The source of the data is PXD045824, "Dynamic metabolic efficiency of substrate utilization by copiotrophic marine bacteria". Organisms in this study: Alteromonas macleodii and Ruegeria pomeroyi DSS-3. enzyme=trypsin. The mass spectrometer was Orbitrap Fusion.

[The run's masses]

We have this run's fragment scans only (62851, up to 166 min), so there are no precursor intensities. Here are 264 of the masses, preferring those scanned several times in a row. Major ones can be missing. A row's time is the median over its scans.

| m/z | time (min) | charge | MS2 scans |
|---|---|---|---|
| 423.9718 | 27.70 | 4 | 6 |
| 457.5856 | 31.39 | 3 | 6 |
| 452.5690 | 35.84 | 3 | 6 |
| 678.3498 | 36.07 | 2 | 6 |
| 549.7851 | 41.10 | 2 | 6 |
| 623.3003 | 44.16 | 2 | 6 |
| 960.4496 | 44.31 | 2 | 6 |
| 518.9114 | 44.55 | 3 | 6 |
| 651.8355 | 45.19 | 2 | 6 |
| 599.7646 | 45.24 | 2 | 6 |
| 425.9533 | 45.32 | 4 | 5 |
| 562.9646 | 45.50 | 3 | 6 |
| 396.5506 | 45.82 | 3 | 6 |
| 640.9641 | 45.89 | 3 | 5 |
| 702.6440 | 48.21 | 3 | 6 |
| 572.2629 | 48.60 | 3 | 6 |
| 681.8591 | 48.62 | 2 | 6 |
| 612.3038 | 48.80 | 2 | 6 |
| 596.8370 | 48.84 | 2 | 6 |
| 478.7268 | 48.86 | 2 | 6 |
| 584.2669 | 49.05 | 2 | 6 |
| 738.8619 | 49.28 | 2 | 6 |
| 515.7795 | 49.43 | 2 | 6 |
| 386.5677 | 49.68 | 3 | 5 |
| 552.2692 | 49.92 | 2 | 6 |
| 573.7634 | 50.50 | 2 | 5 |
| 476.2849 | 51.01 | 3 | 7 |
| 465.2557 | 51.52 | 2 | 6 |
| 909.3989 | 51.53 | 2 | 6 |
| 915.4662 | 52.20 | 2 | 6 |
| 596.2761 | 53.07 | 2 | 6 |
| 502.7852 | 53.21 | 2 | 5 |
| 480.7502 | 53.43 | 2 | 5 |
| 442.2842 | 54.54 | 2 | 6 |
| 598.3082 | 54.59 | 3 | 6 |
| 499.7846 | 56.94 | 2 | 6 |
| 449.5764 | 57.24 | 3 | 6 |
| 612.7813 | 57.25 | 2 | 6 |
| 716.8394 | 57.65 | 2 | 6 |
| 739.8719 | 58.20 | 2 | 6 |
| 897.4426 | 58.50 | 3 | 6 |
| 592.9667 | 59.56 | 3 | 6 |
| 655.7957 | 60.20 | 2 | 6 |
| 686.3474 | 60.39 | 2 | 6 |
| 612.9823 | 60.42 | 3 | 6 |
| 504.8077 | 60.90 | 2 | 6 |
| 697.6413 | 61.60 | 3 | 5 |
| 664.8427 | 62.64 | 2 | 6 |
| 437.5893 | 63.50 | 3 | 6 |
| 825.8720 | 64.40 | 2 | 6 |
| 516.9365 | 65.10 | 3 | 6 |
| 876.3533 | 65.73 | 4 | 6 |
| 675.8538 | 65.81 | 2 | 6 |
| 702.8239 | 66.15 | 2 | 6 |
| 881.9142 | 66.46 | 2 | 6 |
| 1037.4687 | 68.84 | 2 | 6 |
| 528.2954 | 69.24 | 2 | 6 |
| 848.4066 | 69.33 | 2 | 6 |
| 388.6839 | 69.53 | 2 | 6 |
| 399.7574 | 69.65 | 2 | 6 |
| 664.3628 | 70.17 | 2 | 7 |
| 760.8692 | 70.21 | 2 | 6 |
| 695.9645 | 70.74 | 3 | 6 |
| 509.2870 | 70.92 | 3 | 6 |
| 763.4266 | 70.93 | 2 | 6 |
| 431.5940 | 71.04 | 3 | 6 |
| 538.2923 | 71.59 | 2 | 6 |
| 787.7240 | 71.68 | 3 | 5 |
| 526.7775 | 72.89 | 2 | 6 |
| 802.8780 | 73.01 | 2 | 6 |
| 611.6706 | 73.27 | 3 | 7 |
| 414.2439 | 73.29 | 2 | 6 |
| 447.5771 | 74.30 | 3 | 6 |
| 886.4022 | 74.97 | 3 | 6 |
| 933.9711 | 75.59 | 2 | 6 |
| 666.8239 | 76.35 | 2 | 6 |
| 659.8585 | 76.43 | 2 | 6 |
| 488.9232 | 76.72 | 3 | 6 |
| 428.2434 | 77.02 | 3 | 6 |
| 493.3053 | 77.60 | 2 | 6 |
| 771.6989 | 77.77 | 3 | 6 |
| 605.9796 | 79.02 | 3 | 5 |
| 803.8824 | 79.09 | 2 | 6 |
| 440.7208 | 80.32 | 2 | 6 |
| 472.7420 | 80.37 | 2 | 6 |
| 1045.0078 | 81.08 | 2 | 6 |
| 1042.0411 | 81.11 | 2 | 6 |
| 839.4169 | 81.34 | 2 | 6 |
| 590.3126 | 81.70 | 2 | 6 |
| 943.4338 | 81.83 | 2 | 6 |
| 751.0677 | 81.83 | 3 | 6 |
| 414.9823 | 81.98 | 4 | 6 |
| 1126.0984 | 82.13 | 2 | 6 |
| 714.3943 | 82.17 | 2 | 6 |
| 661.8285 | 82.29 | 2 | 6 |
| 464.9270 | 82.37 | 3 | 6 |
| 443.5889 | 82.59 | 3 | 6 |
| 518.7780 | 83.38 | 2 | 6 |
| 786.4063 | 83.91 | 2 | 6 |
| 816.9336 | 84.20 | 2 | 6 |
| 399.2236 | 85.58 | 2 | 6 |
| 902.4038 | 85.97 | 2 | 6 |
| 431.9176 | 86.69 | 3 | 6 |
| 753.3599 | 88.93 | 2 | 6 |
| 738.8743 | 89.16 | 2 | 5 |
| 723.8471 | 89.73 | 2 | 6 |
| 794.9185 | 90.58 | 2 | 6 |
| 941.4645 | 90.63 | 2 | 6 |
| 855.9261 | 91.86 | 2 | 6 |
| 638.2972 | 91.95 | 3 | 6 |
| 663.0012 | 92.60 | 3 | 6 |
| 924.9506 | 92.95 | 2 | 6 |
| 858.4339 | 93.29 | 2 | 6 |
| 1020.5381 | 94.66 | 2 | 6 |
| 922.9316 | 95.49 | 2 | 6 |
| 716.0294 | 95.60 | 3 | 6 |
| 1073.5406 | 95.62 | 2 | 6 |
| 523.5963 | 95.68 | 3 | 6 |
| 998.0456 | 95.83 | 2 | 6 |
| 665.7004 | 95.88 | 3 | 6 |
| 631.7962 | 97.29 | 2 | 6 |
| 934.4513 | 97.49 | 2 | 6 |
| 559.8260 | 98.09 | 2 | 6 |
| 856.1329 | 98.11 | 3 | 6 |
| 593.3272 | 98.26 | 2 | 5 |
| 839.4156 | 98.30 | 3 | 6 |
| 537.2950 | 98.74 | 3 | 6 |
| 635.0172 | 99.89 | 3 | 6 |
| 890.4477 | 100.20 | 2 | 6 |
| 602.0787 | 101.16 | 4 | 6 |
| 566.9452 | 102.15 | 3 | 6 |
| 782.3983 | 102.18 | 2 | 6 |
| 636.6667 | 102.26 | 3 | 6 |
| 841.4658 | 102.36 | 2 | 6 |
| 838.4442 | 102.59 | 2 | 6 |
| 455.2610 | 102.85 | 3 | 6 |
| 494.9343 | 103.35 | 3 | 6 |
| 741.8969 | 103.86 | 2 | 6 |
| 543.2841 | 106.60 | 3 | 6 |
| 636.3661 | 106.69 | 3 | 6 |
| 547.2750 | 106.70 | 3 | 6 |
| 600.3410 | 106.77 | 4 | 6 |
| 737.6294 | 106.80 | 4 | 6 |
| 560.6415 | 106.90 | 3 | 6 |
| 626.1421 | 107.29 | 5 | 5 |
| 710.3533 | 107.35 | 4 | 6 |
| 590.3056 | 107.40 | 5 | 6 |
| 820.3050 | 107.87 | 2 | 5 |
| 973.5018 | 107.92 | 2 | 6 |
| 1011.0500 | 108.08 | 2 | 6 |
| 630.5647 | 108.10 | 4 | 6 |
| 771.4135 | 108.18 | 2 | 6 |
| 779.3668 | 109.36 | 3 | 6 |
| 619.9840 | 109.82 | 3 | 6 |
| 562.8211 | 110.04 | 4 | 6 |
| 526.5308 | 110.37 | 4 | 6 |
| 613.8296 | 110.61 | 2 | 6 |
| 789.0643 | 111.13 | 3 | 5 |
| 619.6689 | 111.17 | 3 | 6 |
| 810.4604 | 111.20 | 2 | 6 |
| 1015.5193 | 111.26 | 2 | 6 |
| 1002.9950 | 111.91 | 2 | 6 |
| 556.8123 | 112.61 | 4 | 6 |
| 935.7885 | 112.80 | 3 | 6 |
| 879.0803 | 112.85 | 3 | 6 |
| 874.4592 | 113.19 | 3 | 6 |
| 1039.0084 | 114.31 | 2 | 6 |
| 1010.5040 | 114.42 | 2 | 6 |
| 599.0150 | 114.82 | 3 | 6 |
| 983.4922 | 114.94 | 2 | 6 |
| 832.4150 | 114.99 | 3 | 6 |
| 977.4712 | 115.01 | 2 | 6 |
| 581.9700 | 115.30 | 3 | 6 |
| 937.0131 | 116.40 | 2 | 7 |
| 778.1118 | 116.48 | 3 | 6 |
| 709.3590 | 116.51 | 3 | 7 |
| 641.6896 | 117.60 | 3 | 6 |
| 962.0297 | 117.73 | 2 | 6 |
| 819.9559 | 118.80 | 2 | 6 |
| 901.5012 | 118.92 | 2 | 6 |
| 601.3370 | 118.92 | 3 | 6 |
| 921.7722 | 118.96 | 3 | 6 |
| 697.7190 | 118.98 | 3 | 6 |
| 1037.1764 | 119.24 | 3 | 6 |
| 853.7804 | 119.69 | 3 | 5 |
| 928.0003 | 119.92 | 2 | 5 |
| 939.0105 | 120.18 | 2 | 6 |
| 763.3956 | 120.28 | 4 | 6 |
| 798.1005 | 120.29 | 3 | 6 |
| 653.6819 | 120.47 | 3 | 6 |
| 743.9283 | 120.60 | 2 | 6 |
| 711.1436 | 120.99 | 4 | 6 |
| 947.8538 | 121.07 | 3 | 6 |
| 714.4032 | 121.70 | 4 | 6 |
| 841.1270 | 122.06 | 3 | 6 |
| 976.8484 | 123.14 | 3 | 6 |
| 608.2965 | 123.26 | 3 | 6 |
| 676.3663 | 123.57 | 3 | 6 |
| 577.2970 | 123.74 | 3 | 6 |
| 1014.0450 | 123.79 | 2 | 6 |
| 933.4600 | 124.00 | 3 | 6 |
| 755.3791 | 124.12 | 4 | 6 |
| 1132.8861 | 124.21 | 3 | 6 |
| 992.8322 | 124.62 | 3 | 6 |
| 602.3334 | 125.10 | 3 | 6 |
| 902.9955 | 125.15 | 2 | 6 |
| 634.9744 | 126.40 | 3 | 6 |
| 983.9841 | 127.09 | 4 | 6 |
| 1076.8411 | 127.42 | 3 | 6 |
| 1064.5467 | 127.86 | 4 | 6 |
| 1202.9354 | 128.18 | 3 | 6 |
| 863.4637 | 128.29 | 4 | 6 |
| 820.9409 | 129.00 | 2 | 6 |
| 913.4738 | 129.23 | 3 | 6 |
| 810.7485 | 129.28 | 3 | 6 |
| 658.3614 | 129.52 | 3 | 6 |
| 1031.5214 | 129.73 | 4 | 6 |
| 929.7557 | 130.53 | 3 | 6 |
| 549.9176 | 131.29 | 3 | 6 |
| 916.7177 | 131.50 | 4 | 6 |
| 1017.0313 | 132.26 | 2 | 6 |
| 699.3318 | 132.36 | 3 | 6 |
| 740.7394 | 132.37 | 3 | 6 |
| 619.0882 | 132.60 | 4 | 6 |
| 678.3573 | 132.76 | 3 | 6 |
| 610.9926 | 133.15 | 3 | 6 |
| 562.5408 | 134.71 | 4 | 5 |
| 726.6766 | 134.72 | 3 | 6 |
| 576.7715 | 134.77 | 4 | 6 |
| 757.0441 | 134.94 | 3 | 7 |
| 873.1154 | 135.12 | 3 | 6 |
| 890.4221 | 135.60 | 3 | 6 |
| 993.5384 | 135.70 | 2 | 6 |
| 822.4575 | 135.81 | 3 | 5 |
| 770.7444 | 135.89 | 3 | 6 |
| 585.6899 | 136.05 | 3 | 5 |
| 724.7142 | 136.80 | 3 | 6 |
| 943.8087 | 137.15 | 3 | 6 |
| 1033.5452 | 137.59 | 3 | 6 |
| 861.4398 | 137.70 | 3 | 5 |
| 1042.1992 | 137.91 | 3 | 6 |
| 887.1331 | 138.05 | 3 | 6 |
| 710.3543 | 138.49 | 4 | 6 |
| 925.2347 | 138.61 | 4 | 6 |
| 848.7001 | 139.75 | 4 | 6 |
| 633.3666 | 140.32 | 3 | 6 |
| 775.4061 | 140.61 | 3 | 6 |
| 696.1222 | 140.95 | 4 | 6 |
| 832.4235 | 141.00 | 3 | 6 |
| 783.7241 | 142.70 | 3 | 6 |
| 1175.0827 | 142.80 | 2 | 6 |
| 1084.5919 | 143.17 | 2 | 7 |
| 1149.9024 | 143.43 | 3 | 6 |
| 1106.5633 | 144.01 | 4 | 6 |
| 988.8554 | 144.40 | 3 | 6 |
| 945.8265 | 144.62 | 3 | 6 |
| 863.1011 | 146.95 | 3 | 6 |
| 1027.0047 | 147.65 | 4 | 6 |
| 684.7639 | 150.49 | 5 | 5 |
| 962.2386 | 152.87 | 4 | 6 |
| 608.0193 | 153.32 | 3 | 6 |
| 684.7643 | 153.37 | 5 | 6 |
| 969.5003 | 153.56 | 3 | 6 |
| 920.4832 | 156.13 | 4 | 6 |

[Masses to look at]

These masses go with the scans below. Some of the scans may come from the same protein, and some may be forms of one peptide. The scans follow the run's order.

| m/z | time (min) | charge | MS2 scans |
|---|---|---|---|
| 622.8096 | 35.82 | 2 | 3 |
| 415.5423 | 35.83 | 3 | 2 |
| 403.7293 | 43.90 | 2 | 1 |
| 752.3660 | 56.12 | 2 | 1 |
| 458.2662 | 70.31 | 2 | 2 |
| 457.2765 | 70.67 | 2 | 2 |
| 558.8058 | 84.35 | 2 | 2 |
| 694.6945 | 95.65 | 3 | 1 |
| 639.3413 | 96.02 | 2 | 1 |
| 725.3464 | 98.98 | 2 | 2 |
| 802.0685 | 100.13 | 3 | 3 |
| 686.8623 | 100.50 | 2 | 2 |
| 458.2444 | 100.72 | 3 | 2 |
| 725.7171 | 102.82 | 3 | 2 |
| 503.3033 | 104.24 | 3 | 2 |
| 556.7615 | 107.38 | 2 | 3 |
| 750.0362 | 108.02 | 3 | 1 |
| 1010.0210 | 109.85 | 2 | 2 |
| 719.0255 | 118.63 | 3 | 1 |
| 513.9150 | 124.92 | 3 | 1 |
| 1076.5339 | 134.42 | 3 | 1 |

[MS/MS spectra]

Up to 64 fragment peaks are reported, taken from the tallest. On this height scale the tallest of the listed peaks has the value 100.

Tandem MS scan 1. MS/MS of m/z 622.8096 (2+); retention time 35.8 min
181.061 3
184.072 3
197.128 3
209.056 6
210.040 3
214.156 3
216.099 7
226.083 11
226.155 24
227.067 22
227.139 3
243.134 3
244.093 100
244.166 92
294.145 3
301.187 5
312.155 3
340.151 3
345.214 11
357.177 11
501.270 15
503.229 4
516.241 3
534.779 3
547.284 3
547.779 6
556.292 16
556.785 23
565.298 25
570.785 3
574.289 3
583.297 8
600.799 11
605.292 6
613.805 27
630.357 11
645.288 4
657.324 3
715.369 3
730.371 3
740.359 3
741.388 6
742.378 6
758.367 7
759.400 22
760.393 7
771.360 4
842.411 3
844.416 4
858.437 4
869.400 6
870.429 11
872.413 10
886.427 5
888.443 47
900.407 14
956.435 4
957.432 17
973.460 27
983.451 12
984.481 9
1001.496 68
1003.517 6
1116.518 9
Fragment ions: 244.17 = y2 +PK; 345.21 = y3 +T; 630.36 = y5 +RE; 759.40 = y6 +E; 888.44 = y7 +E; 501.27 = y8^2 +L; 565.30 = y9^2 +Q; 244.09 = b2 +DQ; 357.18 = b3 +L; 771.36 = b6 +EER; 900.41 = b7 +E; 226.16 = y2-18; 227.14 = y2-17; 741.39 = y6-18; 742.38 = y6-17; 870.43 = y7-18; 556.29 = y9-18^2; 556.79 = y9-17^2; 226.08 = b2-18; 227.07 = b2-17; 340.15 = b3-17; 983.45 = b8-18; 216.10 = a2; 872.41 = a7; 613.81 = p-18^2; 243.13 = internal LE; 516.24 = internal ERET
Best hit: DQLEERETPK, almost certain, 99%
Protein: Glycine--tRNA ligase beta subunit (glyS, Q5LTQ5)

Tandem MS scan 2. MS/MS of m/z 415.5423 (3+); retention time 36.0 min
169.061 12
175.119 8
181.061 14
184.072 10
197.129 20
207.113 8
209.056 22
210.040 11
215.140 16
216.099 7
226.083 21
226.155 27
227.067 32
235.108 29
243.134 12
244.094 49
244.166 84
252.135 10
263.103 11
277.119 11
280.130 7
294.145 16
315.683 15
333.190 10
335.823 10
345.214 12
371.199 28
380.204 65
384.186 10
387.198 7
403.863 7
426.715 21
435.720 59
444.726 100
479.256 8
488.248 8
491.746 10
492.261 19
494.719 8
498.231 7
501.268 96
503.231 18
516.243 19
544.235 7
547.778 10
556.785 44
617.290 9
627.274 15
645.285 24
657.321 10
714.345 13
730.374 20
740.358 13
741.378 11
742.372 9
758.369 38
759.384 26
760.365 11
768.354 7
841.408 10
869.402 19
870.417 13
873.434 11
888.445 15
Same neutral mass as scan 1, at another charge and at about the same time. The peaks in common include scan 1's b2, y2, y3, y7 and y8^2.
Fragment ions: 244.17 = y2 +PK; 345.21 = y3 +T; 315.68 = y5^2 +RE; 380.20 = y6^2 +E; 888.45 = y7 +E; 444.73 = y7^2; 501.27 = y8^2 +L; 244.09 = b2 +DQ; 226.16 = y2-18; 742.37 = y6-17; 371.20 = y6-18^2; 435.72 = y7-18^2; 492.26 = y8-18^2; 556.79 = y9-17^2; 226.08 = b2-18; 227.07 = b2-17; 216.10 = a2; 215.14 = internal LE-28; 243.13 = internal LE; 387.20 = internal RET; 516.24 = internal ERET; 544.24 = internal EERE
Best hit: DQLEERETPK, almost certain, 99%
Protein: Glycine--tRNA ligase beta subunit (glyS, Q5LTQ5)

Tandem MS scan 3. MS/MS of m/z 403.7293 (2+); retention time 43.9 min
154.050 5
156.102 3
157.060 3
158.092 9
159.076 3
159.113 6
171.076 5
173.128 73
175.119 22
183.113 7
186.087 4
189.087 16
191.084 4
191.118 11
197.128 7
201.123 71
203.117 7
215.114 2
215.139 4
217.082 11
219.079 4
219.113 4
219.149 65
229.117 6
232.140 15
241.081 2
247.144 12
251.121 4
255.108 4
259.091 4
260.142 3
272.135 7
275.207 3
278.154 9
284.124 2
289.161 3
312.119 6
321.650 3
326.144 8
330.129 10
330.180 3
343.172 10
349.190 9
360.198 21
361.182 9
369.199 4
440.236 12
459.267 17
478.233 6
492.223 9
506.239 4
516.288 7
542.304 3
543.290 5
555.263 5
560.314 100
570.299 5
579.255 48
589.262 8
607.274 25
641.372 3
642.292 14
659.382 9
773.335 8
Fragment ions: 175.12 = y1 +R; 289.16 = y2 +N; 360.20 = y3 +A; 459.27 = y4 +V; 560.31 = y5 +T; 659.38 = y6 +V; 247.14 = b2 +FV; 158.09 = y1-17; 272.14 = y2-17; 343.17 = y3-17; 542.30 = y5-18; 543.29 = y5-17; 641.37 = y6-18; 330.18 = b3-18; 219.15 = a2
Best hit: FVTVANR, almost certain, 99%
Protein: Glycine--tRNA ligase beta subunit (glyS, Q5LTQ5)

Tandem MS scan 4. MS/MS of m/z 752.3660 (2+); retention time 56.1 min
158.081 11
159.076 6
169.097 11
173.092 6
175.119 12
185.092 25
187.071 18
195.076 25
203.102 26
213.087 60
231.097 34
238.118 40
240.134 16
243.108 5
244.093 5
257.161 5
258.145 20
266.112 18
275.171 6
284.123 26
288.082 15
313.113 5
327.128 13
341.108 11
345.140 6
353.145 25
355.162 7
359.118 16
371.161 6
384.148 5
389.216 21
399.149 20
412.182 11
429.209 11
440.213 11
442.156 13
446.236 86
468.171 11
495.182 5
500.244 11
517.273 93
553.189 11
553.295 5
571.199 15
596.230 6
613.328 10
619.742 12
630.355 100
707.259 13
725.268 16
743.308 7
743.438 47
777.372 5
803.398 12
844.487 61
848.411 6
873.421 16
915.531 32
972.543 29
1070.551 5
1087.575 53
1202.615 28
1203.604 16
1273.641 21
Fragment ions: 275.17 = y2 +QK; 389.22 = y3 +N; 446.24 = y4 +G; 517.27 = y5 +A; 630.36 = y6 +L; 743.44 = y7 +I; 844.49 = y8 +T; 915.53 = y9 +A; 972.54 = y10 +G; 1087.58 = y11 +N[Deamidated]; 1202.62 = y12 +D; 1273.64 = y13 +A; 231.10 = b2 +ET; 257.16 = y2-18; 258.15 = y2-17; 429.21 = y4-17; 500.24 = y5-17; 613.33 = y6-17; 1070.55 = y11-17; 213.09 = b2-18; 284.12 = b3-18; 399.15 = b4-18; 571.20 = b6-18; 203.10 = a2; 159.08 = internal AD-28; 173.09 = internal TA; 187.07 = internal AD; 243.11 = internal NQ; 244.09 = internal N[Deamidated]GA; 288.08 = internal DN[Deamidated]G; 345.14 = internal N[Deamidated]GAT; 359.12 = internal ADN[Deamidated]G
Best hit: ETADN[Deamidated]GATILAGNQK, almost certain, 99%
Protein: Glycine--tRNA ligase beta subunit (glyS, Q5LTQ5)

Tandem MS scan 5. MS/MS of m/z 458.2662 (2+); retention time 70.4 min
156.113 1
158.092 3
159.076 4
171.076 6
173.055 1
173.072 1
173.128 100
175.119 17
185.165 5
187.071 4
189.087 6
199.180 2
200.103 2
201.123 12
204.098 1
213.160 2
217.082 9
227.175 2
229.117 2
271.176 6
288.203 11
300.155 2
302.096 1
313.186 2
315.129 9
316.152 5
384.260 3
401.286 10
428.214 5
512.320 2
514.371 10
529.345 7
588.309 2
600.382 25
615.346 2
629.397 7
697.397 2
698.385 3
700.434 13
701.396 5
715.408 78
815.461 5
Fragment ions: 175.12 = y1 +R; 288.20 = y2 +L; 401.29 = y3 +L; 529.35 = y4 +Q; 600.38 = y5 +A; 715.41 = y6 +D; 201.12 = b2 +SI; 316.15 = b3 +D; 158.09 = y1-17; 271.18 = y2-17; 384.26 = y3-17; 512.32 = y4-17; 697.40 = y6-18; 698.39 = y6-17; 173.13 = a2; 159.08 = internal DA-28; 187.07 = internal DA; 199.18 = internal LL-28; 200.10 = internal AQ; 227.18 = internal LL; 229.12 = internal ID; 300.16 = internal IDA; 313.19 = internal AQL; 315.13 = internal DAQ; 428.21 = internal IDAQ
Best hit: SIDAQLLR, almost certain, 99%
Protein: Glycine--tRNA ligase beta subunit (glyS, Q5LTQ5)

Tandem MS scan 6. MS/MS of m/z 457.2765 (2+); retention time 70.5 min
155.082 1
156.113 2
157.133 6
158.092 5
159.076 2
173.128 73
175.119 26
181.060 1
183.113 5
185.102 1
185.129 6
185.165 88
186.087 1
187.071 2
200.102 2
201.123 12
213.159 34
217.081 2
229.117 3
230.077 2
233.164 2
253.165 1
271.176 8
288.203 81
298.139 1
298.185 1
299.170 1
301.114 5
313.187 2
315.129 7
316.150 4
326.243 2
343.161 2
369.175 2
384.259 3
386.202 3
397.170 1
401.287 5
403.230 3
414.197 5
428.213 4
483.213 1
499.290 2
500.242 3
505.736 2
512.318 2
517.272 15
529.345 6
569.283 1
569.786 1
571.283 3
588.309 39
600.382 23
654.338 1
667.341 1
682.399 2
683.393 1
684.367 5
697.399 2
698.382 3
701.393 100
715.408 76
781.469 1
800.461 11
Fragment ions: 175.12 = y1 +R; 288.20 = y2 +L; 403.23 = y3 +D; 517.27 = y4 +N; 588.31 = y5 +A; 701.39 = y6 +L; 800.46 = y7 +V; 213.16 = b2 +LV; 326.24 = b3 +L; 158.09 = y1-17; 271.18 = y2-17; 386.20 = y3-17; 500.24 = y4-17; 571.28 = y5-17; 684.37 = y6-17; 185.17 = a2; 157.13 = internal LA-28; 185.13 = internal LA; 186.09 = internal AN; 229.12 = internal DL; 230.08 = internal ND; 299.17 = internal LAN; 301.11 = internal AND; 343.16 = internal NDL; 414.20 = internal LAND
Best hit: LVLANDLR, almost certain, 99%
Protein: Glycine--tRNA ligase beta subunit (glyS, Q5LTQ5)
Probably co-isolated: SIDAQLLR (2+, m/z 458.27): 201.12 = b2; 316.15 = b3; 401.29 = y3; 529.35 = y4; 600.38 = y5; 715.41 = y6

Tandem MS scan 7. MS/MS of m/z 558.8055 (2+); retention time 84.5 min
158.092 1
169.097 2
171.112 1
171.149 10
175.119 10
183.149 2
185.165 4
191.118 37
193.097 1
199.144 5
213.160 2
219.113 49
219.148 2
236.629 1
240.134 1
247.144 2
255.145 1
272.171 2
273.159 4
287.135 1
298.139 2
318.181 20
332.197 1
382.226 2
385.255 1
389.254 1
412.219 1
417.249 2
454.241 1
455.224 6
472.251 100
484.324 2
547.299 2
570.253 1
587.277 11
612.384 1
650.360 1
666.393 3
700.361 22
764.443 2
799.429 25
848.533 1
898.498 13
Fragment ions: 175.12 = y1 +R; 472.25 = y4 +PAE; 587.28 = y5 +D; 700.36 = y6 +L; 799.43 = y7 +V; 898.50 = y8 +V; 219.11 = b2 +AF; 318.18 = b3 +V; 417.25 = b4 +V; 158.09 = y1-17; 287.14 = y2-17; 454.24 = y4-18; 455.22 = y4-17; 570.25 = y5-17; 191.12 = a2; 389.25 = a4; 169.10 = internal PA; 171.15 = internal VV-28; 185.17 = internal VL-28; 199.14 = internal VV; 213.16 = internal VL; 219.15 = internal FV-28; 247.14 = internal FV; 298.14 = internal PAE
Best hit: AFVVLDPAER, almost certain, 99%
Protein: Glycine--tRNA ligase beta subunit (glyS, Q5LTQ5)
Probably co-isolated: LGLRPEPISTQVIPR (3+, m/z 559.33): 171.11 = b2; 272.17 = y2; 385.26 = y3; 484.32 = y4; 612.38 = y5; 666.39 = b6

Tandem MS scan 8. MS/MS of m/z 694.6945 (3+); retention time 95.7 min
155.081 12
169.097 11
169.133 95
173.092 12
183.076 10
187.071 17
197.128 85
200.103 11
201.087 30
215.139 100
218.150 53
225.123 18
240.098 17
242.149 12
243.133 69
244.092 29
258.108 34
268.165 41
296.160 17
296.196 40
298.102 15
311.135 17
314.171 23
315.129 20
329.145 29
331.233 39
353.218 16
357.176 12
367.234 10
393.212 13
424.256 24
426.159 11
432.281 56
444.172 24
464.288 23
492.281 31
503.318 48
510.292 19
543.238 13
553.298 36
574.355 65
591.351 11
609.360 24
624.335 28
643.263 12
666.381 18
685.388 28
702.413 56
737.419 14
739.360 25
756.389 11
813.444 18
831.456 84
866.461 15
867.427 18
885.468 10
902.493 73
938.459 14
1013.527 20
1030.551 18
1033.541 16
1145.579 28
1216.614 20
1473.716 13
Fragment ions: 218.15 = y2 +AK; 331.23 = y3 +L; 432.28 = y4 +T; 503.32 = y5 +A; 574.36 = y6 +A; 702.41 = y7 +Q; 831.46 = y8 +E; 902.49 = y9 +A; 1030.55 = y10 +Q; 1145.58 = y11 +D; 1216.61 = y12 +A; 1473.72 = y15 +GAE; 243.13 = b2 +EL; 314.17 = b3 +A; 510.29 = b5 +PV; 609.36 = b6 +V; 666.38 = b7 +G; 737.42 = b8 +A; 866.46 = b9 +E; 685.39 = y7-17; 813.44 = y8-18; 885.47 = y9-17; 1013.53 = y10-17; 225.12 = b2-18; 296.16 = b3-18; 393.21 = b4-18; 492.28 = b5-18; 591.35 = b6-18; 215.14 = a2; 155.08 = internal AT-18; 169.10 = internal AP; 169.13 = internal PV-28; 173.09 = internal AT; 183.08 = internal AE-18; 187.07 = internal AD; 197.13 = internal PV; 200.10 = internal QA; 201.09 = internal AE; 240.10 = internal EQ-18; 244.09 = internal DQ; 258.11 = internal EQ; 268.17 = internal APV; 296.20 = internal PVV; 311.14 = internal QAE-18; 315.13 = internal ADQ; 329.15 = internal QAE; 353.22 = internal PVVG; 357.18 = internal VGAE; 367.23 = internal APVV; 424.26 = internal PVVGA; 444.17 = internal EADQ; 553.30 = internal PVVGAE
Best hit: ELAPVVGAEADQAEQAATLAK, almost certain, 99%
Protein: Glycine--tRNA ligase beta subunit (glyS, Q5LTQ5)

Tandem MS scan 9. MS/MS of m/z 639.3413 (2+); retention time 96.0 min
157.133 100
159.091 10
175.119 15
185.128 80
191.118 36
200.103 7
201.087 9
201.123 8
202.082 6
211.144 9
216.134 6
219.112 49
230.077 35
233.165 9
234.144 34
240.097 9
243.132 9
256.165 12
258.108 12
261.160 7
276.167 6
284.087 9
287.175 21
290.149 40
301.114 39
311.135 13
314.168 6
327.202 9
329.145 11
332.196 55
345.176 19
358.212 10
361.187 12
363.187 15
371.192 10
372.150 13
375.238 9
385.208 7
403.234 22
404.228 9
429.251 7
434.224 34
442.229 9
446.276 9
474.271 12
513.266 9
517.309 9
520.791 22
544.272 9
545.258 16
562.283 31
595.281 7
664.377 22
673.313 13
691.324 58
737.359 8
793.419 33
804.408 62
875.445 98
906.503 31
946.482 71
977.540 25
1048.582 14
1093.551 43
Fragment ions: 234.14 = y2 +SK; 363.19 = y3 +E; 434.22 = y4 +A; 562.28 = y5 +Q; 691.32 = y6 +E; 804.41 = y7 +L; 875.45 = y8 +A; 946.48 = y9 +A; 1093.55 = y10 +F; 185.13 = b2 +AL; 332.20 = b3 +F; 403.23 = b4 +A; 474.27 = b5 +A; 216.13 = y2-18; 345.18 = y3-18; 544.27 = y5-18; 545.26 = y5-17; 673.31 = y6-18; 157.13 = a2; 375.24 = a4; 446.28 = a5; 191.12 = internal FA-28; 200.10 = internal QA; 201.09 = internal AE; 219.11 = internal FA; 233.17 = internal LF-28; 240.10 = internal EQ-18; 243.13 = internal LE; 256.17 = internal AAL; 258.11 = internal EQ; 261.16 = internal LF; 290.15 = internal FAA; 311.14 = internal EQA-18; 314.17 = internal ALE; 329.15 = internal EQA; 371.19 = internal LEQ; 385.21 = internal AALE; 442.23 = internal ALEQ
Best hit: ALFAALEQAESK, almost certain, 99%
Protein: Glycine--tRNA ligase beta subunit (glyS, Q5LTQ5)

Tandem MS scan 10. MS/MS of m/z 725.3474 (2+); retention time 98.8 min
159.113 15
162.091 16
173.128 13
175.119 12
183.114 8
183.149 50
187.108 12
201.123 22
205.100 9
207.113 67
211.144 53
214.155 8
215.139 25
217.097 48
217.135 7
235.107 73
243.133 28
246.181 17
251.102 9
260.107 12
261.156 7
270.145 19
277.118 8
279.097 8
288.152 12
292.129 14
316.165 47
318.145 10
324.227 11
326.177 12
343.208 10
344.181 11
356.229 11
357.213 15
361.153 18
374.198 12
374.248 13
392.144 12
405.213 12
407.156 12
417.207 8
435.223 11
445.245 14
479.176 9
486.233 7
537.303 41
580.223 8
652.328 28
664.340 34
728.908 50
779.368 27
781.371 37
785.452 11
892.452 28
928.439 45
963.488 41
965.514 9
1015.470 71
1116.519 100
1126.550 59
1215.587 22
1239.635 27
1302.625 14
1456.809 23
Fragment ions: 246.18 = y2 +VK; 537.30 = y4 +YQ; 652.33 = y5 +D; 781.37 = y6 +E; 928.44 = y7 +F; 1015.47 = y8 +S; 1116.52 = y9 +T; 1215.59 = y10 +V; 1302.63 = y11 +S; 235.11 = b2 +FS; 435.22 = b4 +VT; 356.23 = y3-18; 357.21 = y3-17; 217.10 = b2-18; 316.17 = b3-18; 207.11 = a2; 159.11 = internal SV-28; 173.13 = internal VT-28; 183.11 = internal VT-18; 187.11 = internal SV; 201.12 = internal VT; 251.10 = internal DY-28; 277.12 = internal FE; 279.10 = internal DY; 292.13 = internal YQ; 392.14 = internal FED; 407.16 = internal DYQ; 479.18 = internal SFED
Best hit: FSVTSFEDYQVK, almost certain, 99%
Protein: Glycine--tRNA ligase beta subunit (glyS, Q5LTQ5)

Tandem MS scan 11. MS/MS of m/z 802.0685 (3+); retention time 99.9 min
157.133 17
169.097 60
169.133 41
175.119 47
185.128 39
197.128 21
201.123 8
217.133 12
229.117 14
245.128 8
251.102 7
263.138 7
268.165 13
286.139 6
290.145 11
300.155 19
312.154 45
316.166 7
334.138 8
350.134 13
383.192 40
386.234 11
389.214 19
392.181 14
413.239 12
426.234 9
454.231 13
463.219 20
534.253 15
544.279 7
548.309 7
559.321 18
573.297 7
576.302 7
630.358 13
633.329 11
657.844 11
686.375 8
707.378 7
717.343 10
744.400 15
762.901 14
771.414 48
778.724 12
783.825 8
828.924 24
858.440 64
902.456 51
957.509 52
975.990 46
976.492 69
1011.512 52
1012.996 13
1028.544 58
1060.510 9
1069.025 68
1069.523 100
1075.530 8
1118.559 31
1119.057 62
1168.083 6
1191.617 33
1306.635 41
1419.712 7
Fragment ions: 175.12 = y1 +R; 386.23 = y6^2; 544.28 = y9^2 +NSD; 657.84 = y11^2 +QV; 707.38 = y12^2 +V; 771.41 = y13^2 +Q; 828.92 = y14^2 +D; 902.46 = y15^2 +F; 975.99 = y16^2 +F; 1011.51 = y17^2 +A; 1069.03 = y18^2 +D; 1118.56 = y19^2 +V; 169.10 = b2 +AP; 268.17 = b3 +V; 383.19 = b4 +D; 454.23 = b5 +A; 762.90 = y13-17^2; 1060.51 = y18-17^2; 426.23 = a5; 286.14 = internal VDA; 312.15 = internal PVD; 334.14 = internal DAF; 976.49 = y16^2+i; 1069.52 = y18^2+i; 1119.06 = y19^2+i
Best hit: APVDAFFDQVQVNSDNQVVRR, almost certain, 99%
Protein: Glycine--tRNA ligase beta subunit (glyS, Q5LTQ5)

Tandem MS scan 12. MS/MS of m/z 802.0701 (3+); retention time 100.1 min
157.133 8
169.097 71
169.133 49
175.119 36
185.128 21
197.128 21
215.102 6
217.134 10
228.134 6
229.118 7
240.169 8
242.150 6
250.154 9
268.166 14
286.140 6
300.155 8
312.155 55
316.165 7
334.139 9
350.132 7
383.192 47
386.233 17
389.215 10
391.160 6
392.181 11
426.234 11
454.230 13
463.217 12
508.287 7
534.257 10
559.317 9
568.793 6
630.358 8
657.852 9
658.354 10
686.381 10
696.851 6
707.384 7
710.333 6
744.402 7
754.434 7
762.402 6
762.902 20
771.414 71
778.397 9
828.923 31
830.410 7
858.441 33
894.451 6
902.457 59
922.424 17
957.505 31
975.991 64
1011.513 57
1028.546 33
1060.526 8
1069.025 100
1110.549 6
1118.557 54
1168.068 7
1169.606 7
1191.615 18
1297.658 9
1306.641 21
The same precursor as scan 11 and at about the same time. Recurring here: that scan's y12^2, y13^2, y14^2, y15^2, y16^2, y17^2, y18^2 and y19^2.
Fragment ions: 175.12 = y1 +R; 386.23 = y6^2; 657.85 = y11^2; 707.38 = y12^2 +V; 771.41 = y13^2 +Q; 828.92 = y14^2 +D; 902.46 = y15^2 +F; 975.99 = y16^2 +F; 1011.51 = y17^2 +A; 1069.03 = y18^2 +D; 1118.56 = y19^2 +V; 778.40 = y20^3 +P; 169.10 = b2 +AP; 268.17 = b3 +V; 383.19 = b4 +D; 454.23 = b5 +A; 754.43 = y6-17; 1169.61 = y10-17; 1297.66 = y11-17; 762.40 = y13-18^2; 762.90 = y13-17^2; 250.15 = b3-18; 240.17 = a3; 426.23 = a5; 169.13 = internal PV-28; 197.13 = internal PV; 215.10 = internal VD; 228.13 = internal QV; 286.14 = internal VDA; 312.16 = internal PVD; 334.14 = internal DAF; 391.16 = internal FDQ; 658.35 = y11^2+i
Best hit: APVDAFFDQVQVNSDNQVVRR, almost certain, 99%
Protein: Glycine--tRNA ligase beta subunit (glyS, Q5LTQ5)

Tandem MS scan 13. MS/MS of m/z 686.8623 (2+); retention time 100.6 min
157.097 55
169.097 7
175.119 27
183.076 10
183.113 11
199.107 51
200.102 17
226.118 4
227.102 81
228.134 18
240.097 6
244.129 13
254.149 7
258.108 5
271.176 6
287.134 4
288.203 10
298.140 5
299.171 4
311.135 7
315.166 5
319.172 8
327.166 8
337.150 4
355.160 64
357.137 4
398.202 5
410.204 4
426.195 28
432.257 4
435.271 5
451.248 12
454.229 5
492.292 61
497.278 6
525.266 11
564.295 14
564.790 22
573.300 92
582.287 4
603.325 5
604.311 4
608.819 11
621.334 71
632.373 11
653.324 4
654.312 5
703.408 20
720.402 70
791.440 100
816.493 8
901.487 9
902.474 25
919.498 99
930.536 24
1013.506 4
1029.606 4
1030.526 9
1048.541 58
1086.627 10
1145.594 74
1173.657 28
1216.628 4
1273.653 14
Fragment ions: 175.12 = y1 +R; 288.20 = y2 +L; 435.27 = y3 +F; 492.29 = y4 +G; 621.33 = y5 +E; 720.40 = y6 +V; 791.44 = y7 +A; 919.50 = y8 +Q; 1048.54 = y9 +E; 1145.59 = y10 +P; 573.30 = y10^2; 1216.63 = y11 +A; 608.82 = y11^2; 1273.65 = y12 +G; 157.10 = b2 +VG; 228.13 = b3 +A; 454.23 = b5 +PE; 582.29 = b6 +Q; 653.32 = b7 +A; 271.18 = y2-17; 603.33 = y5-18; 604.31 = y5-17; 901.49 = y8-18; 902.47 = y8-17; 451.25 = y8-18^2; 1030.53 = y9-18; 564.30 = y10-18^2; 564.79 = y10-17^2; 169.10 = internal AP; 199.11 = internal PE-28; 226.12 = internal GAP; 227.10 = internal PE; 240.10 = internal EQ-18; 258.11 = internal EQ; 298.14 = internal APE; 299.17 = internal QAV; 337.15 = internal PEQ-18; 355.16 = internal PEQ; 426.20 = internal APEQ; 525.27 = internal PEQAV; 654.31 = internal PEQAVE
Best hit: VGAPEQAVEGFLR, almost certain, 99%
Protein: Glycine--tRNA ligase beta subunit (glyS, Q5LTQ5)
Probably co-isolated: AQSGVNLASLIGSR (2+, m/z 686.88): 200.10 = b2; 287.13 = b3; 319.17 = y3; 432.26 = y4; 632.37 = y6; 703.41 = y7; 816.49 = y8; 930.54 = y9; 1029.61 = y10; 1086.63 = y11; 1173.66 = y12

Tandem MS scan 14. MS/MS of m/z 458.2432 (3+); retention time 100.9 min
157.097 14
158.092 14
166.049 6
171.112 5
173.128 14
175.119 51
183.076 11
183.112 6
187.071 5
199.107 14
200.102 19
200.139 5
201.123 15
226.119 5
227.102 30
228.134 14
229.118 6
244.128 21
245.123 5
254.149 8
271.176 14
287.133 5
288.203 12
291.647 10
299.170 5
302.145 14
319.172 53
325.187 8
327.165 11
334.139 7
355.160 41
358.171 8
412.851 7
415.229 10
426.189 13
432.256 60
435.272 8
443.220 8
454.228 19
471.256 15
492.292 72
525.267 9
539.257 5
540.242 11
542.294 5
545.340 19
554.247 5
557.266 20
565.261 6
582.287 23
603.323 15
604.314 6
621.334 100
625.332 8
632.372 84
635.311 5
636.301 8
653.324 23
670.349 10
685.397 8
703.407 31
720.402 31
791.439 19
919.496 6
The same neutral mass as scan 13, in a different charge state and at about the same time. Shared peaks include scan 13's y1, y2, y3, y4, y5, y6, y7 and y8.
Fragment ions: 175.12 = y1 +R; 288.20 = y2 +L; 435.27 = y3 +F; 492.29 = y4 +G; 621.33 = y5 +E; 720.40 = y6 +V; 791.44 = y7 +A; 919.50 = y8 +Q; 157.10 = b2 +VG; 228.13 = b3 +A; 325.19 = b4 +P; 454.23 = b5 +E; 582.29 = b6 +Q; 653.32 = b7 +A; 158.09 = y1-17; 271.18 = y2-17; 603.32 = y5-18; 604.31 = y5-17; 565.26 = b6-17; 635.31 = b7-18; 636.30 = b7-17; 200.14 = a3; 625.33 = a7; 171.11 = internal AV; 187.07 = internal EG; 199.11 = internal PE-28; 201.12 = internal VE-28; 226.12 = internal GAP; 227.10 = internal PE; 229.12 = internal VE; 299.17 = internal QAV; 334.14 = internal EGF; 355.16 = internal PEQ; 525.27 = internal PEQAV
Best hit: VGAPEQAVEGFLR, almost certain, 99%
Protein: Glycine--tRNA ligase beta subunit (glyS, Q5LTQ5)
Probably co-isolated: AQSGVNLASLIGSR (3+, m/z 458.26): 200.10 = b2; 287.13 = b3; 319.17 = y3; 432.26 = y4; 545.34 = y5; 557.27 = b6; 632.37 = y6; 670.35 = b7; 703.41 = y7

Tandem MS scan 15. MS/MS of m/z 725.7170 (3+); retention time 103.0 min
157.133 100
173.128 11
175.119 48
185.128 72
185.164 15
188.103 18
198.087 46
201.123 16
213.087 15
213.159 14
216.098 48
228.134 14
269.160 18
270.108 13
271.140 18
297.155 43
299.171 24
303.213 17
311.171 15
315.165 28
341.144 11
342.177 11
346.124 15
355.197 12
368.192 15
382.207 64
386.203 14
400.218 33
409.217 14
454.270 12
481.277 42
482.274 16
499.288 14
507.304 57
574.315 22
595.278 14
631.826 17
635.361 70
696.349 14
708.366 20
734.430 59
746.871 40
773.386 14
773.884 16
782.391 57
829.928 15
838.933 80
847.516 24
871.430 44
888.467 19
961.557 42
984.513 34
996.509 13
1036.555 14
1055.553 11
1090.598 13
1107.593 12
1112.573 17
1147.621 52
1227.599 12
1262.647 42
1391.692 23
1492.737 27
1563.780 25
Fragment ions: 175.12 = y1 +R; 303.21 = y2 +K; 507.30 = y4 +GF; 635.36 = y5 +Q; 734.43 = y6 +V; 847.52 = y7 +L; 961.56 = y8 +N; 481.28 = y8^2; 1090.60 = y9 +E; 1147.62 = y10 +G; 574.32 = y10^2; 1262.65 = y11 +D; 631.83 = y11^2; 1391.69 = y12 +E; 696.35 = y12^2; 1492.74 = y13 +T; 746.87 = y13^2; 1563.78 = y14 +A; 782.39 = y14^2; 838.93 = y15^2 +I; 888.47 = y16^2 +V; 185.13 = b2 +AL; 299.17 = b3 +N; 400.22 = b4 +T; 499.29 = b5 +V; 773.39 = y14-18^2; 773.88 = y14-17^2; 829.93 = y15-18^2; 382.21 = b4-18; 157.13 = a2; 173.13 = internal TV-28; 185.16 = internal VI-28; 188.10 = internal NT-28; 198.09 = internal NT-18; 201.12 = internal TV; 213.16 = internal VI; 216.10 = internal NT; 228.13 = internal LN; 297.16 = internal NTV-18; 315.17 = internal NTV; 346.12 = internal TED
Best hit: ALNTVIATEDGENLVQGFKR, almost certain, 99%
Protein: Glycine--tRNA ligase beta subunit (glyS, Q5LTQ5)

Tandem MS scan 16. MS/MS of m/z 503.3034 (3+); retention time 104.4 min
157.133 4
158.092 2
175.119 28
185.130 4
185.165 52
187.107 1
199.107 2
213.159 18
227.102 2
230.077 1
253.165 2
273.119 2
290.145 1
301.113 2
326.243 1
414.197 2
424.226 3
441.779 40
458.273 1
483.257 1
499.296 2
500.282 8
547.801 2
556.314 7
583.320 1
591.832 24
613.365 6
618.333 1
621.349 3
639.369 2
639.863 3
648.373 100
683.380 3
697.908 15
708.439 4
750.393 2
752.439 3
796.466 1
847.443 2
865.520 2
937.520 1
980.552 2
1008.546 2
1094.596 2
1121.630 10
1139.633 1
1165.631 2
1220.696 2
Against scan 6, the neutral mass is about 594.35 Da heavier. Recurring here: that scan's b2, b3 and y1.
Fragment ions: 175.12 = y1 +R; 290.15 = y2 +D; 500.28 = y4 +PL; 613.37 = y5 +L; 441.78 = y7^2 +LR; 499.30 = y8^2 +D; 556.31 = y9^2 +N; 591.83 = y10^2 +A; 648.37 = y11^2 +L; 697.91 = y12^2 +V; 213.16 = b2 +LV; 326.24 = b3 +L; 158.09 = y1-17; 273.12 = y2-17; 483.26 = y4-17; 752.44 = y6-17; 865.52 = y7-17; 980.55 = y8-17; 1094.60 = y9-17; 547.80 = y9-17^2; 1165.63 = y10-17; 583.32 = y10-17^2; 639.37 = y11-18^2; 639.86 = y11-17^2; 185.17 = a2; 157.13 = internal LA-28; 185.13 = internal LA; 230.08 = internal ND; 301.11 = internal AND; 414.20 = internal LAND
Best hit: LVLANDLRLPLDR, almost certain, 99%
Protein: Glycine--tRNA ligase beta subunit (glyS, Q5LTQ5)

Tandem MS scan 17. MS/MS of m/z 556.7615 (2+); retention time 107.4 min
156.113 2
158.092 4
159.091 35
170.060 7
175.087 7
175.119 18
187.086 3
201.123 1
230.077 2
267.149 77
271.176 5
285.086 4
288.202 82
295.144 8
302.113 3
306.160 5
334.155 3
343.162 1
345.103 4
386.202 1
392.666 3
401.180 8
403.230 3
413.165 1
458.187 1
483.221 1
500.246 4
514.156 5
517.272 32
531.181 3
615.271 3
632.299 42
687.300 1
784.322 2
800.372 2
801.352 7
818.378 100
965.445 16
Fragment ions: 175.12 = y1 +R; 288.20 = y2 +L; 403.23 = y3 +D; 517.27 = y4 +N; 632.30 = y5 +D; 818.38 = y6 +W; 965.45 = y7 +F; 295.14 = b2 +FF; 158.09 = y1-17; 271.18 = y2-17; 386.20 = y3-17; 500.25 = y4-17; 615.27 = y5-17; 800.37 = y6-18; 801.35 = y6-17; 401.18 = y6-17^2; 267.15 = a2; 230.08 = internal DN; 302.11 = internal WD; 306.16 = internal FW-28; 334.16 = internal FW; 343.16 = internal NDL; 345.10 = internal DND; 458.19 = internal DNDL; 531.18 = internal WDND; 159.09 = imm W
Best hit: FFWDNDLR, almost certain, 99%
Protein: Glycine--tRNA ligase beta subunit (glyS, Q5LTQ5)

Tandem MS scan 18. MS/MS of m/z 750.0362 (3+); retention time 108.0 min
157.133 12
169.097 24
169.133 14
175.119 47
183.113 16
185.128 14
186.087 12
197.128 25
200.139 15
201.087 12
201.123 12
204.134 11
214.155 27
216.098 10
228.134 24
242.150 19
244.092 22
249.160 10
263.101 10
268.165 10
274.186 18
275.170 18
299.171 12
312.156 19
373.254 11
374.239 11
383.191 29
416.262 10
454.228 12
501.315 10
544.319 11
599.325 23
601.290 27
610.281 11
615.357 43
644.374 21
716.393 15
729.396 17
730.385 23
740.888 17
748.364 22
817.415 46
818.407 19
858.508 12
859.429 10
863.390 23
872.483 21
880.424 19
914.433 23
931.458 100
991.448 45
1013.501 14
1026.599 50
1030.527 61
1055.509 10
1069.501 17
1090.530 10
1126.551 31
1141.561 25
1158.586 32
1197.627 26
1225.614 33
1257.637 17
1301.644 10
Relative to scan 11, this peptide measures about 156.10 Da lighter. Recurring here: that scan's b2, b3, b4, b5 and y1.
Fragment ions: 175.12 = y1 +R; 274.19 = y2 +V; 373.25 = y3 +V; 501.32 = y4 +Q; 615.36 = y5 +N; 730.39 = y6 +D; 817.42 = y7 +S; 931.46 = y8 +N; 1030.53 = y9 +V; 1158.59 = y10 +Q; 1257.64 = y11 +V; 169.10 = b2 +AP; 268.17 = b3 +V; 383.19 = b4 +D; 454.23 = b5 +A; 601.29 = b6 +F; 748.36 = b7 +F; 863.39 = b8 +D; 991.45 = b9 +Q; 1090.53 = b10 +V; 914.43 = y8-17; 1013.50 = y9-17; 1141.56 = y10-17; 169.13 = internal PV-28; 197.13 = internal PV; 200.14 = internal QV-28; 216.10 = internal DQ-28; 228.13 = internal QV; 244.09 = internal DQ; 263.10 = internal FD; 312.16 = internal PVD
Best hit: APVDAFFDQVQVNSDNQVVR, almost certain, 99%
Protein: Glycine--tRNA ligase beta subunit (glyS, Q5LTQ5)

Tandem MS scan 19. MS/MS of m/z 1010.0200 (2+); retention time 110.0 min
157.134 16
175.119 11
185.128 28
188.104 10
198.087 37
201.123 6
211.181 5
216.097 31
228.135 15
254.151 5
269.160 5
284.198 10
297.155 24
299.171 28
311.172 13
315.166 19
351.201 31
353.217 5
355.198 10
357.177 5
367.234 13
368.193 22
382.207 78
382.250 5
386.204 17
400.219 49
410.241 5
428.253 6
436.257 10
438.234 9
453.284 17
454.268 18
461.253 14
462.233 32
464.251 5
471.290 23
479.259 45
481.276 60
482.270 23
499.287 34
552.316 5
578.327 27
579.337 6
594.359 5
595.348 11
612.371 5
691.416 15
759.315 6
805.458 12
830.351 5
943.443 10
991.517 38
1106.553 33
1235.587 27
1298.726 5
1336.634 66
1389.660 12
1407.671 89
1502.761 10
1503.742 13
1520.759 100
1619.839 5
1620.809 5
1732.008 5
Compared with scan 15, this peptide measures about 156.10 Da lighter. Shared peaks include that scan's b2, b3, b4 and b5. Moved by the same mass: scan 15's y4 to 351.20 (y3 here), y5 to 479.26 (y4 here), y6 to 578.33 (y5 here), y7 to 691.42 (y6 here), y8 to 805.46 (y7 here).
Fragment ions: 351.20 = y3 +GFK; 479.26 = y4 +Q; 578.33 = y5 +V; 691.42 = y6 +L; 805.46 = y7 +N; 991.52 = y9 +GE; 1106.55 = y10 +D; 1235.59 = y11 +E; 1336.63 = y12 +T; 1407.67 = y13 +A; 1520.76 = y14 +I; 1619.84 = y15 +V; 185.13 = b2 +AL; 299.17 = b3 +N; 400.22 = b4 +T; 499.29 = b5 +V; 612.37 = b6 +I; 461.25 = y4-18; 462.23 = y4-17; 1389.66 = y13-18; 1502.76 = y14-18; 1503.74 = y14-17; 382.21 = b4-18; 481.28 = b5-18; 594.36 = b6-18; 595.35 = b6-17; 157.13 = a2; 471.29 = a5; 188.10 = internal NT-28; 198.09 = internal NT-18; 201.12 = internal TV; 216.10 = internal NT; 228.14 = internal LN; 284.20 = internal VIA; 297.16 = internal NTV-18; 315.17 = internal NTV; 357.18 = internal ENL; 428.25 = internal LNTV
Best hit: ALNTVIATEDGENLVQGFK, almost certain, 99%
Protein: Glycine--tRNA ligase beta subunit (glyS, Q5LTQ5)

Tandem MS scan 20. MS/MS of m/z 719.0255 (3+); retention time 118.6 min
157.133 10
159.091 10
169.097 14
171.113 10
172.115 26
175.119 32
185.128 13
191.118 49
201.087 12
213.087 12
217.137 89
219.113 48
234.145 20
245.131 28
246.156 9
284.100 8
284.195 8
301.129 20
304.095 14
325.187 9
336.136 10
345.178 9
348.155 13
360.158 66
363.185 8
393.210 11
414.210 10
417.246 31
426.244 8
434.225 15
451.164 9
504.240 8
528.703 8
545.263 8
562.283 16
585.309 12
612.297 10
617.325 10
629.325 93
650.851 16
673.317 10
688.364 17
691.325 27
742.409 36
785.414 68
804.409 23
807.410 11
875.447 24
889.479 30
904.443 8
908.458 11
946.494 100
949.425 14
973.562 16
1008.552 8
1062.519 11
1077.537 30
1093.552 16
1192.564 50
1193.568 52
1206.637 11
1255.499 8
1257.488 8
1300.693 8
Compared with scan 9, the neutral mass is about 877.39 Da heavier. The peaks in common include scan 9's y2, y3, y4, y5, y6, y7, y8 and y10. Moved by the same mass: that scan's b2 to 1062.52 (b10 here).
Fragment ions: 234.15 = y2 +SK; 363.19 = y3 +E; 434.23 = y4 +A; 562.28 = y5 +Q; 691.33 = y6 +E; 804.41 = y7 +L; 875.45 = y8 +A; 1093.55 = y10 +FA; 1206.64 = y11 +L; 219.11 = b2 +FA; 348.16 = b3 +E; 949.43 = b9; 1062.52 = b10 +L; 345.18 = y3-18; 673.32 = y6-18; 191.12 = a2
Best hit: FAEADSEKALFAALEQAESK, almost certain, 99%
Protein: Glycine--tRNA ligase beta subunit (glyS, Q5LTQ5)
Probably co-isolated: MLDMGFIPDIER (2+, m/z 718.85): 175.12 = y1; 245.13 = b2; 360.16 = b3; 417.25 = y3; 629.33 = y5; 742.41 = y6; 889.48 = y7; 946.49 = y8; 1077.54 = y9; 1192.56 = y10

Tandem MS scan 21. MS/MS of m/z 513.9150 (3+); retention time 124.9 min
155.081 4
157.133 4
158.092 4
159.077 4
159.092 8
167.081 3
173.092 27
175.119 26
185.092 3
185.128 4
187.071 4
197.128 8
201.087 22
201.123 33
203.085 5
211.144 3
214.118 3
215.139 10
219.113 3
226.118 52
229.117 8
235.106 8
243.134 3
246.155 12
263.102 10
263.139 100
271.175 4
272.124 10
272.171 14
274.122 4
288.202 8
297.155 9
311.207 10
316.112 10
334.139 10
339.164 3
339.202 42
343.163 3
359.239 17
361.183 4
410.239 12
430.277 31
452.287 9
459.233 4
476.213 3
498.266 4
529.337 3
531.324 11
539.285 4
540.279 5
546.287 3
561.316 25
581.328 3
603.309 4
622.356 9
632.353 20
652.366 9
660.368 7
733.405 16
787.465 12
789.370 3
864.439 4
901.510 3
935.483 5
Fragment ions: 175.12 = y1 +R; 288.20 = y2 +L; 359.24 = y3 +A; 430.28 = y4 +A; 561.32 = y5 +M; 632.35 = y6 +A; 733.41 = y7 +T; 864.44 = y8 +M; 935.48 = y9 +A; 539.29 = y11^2 +AA; 201.09 = b2 +AE; 316.11 = b3 +D; 158.09 = y1-17; 271.18 = y2-17; 459.23 = y9-18^2; 173.09 = a2; 214.12 = internal AAA; 274.12 = internal AAM; 334.14 = internal DFA; 361.18 = internal FAAA
Best hit: AEDFAAAMTAMAALR, almost certain, 99%
Protein: Glycine--tRNA ligase beta subunit (glyS, Q5LTQ5)

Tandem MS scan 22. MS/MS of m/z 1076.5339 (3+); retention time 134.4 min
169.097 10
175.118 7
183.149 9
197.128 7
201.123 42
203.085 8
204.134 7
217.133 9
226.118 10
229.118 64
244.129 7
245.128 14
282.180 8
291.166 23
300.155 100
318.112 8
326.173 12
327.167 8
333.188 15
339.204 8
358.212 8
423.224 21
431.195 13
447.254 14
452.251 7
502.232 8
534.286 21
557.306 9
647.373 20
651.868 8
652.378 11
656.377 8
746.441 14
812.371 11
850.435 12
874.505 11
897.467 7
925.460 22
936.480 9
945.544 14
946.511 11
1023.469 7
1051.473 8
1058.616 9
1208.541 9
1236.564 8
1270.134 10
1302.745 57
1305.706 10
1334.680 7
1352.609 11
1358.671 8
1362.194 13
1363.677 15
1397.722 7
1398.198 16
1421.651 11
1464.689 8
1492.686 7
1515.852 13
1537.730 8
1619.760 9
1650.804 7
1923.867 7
Fragment ions: nothing assigned
Best hit: not identified
A peptide near this m/z would explain some peaks: DLAMAGGAGQGGGAETHEVGGVPFLAQVLSGVSGK (3+, m/z 1075.53): 204.13 = y2; 229.12 = b2; 291.17 = y3; 300.16 = b3; 431.20 = b4; 447.25 = y5; 502.23 = b5; 534.29 = y6; 647.37 = y7; 746.44 = y8; 874.51 = y9; 1058.62 = y11; 1302.75 = y13; 1515.85 = y16

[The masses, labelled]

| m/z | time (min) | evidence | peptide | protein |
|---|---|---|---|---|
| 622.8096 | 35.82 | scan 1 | DQLEERETPK | glyS |
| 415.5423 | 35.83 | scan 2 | DQLEERETPK | glyS |
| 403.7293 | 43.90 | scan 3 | FVTVANR | glyS |
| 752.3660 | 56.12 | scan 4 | ETADN[Deamidated]GATILAGNQK | glyS |
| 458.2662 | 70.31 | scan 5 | SIDAQLLR | glyS |
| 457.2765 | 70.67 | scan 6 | LVLANDLR | glyS |
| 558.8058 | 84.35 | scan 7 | AFVVLDPAER | glyS |
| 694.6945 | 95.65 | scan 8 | ELAPVVGAEADQAEQAATLAK | glyS |
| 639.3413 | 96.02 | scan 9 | ALFAALEQAESK | glyS |
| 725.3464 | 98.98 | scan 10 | FSVTSFEDYQVK | glyS |
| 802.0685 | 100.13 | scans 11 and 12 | APVDAFFDQVQVNSDNQVVRR | glyS |
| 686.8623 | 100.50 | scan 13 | VGAPEQAVEGFLR | glyS |
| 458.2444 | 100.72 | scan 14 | VGAPEQAVEGFLR | glyS |
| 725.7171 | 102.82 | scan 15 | ALNTVIATEDGENLVQGFKR | glyS |
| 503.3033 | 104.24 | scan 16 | LVLANDLRLPLDR | glyS |
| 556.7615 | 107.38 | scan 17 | FFWDNDLR | glyS |
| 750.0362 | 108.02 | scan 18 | APVDAFFDQVQVNSDNQVVR | glyS |
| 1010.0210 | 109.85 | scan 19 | ALNTVIATEDGENLVQGFK | glyS |
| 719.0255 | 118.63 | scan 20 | FAEADSEKALFAALEQAESK | glyS |
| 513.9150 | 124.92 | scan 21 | AEDFAAAMTAMAALR | glyS |
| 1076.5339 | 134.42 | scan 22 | not assigned | - |

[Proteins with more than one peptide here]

- Scans 1, 2, 3, 4, 5, 6, 7, 8, 9, 10, 11, 12, 13, 14, 15, 16, 17, 18, 19, 20 and 21: 18 peptides of Glycine--tRNA ligase beta subunit (glyS, Q5LTQ5). These scans cover residues 75-87, 94-103, 192-203, 207-216, 295-316, 327-334, 372-392, 488-508, 607-626, 650-669 and 676-711 of its 735 residues.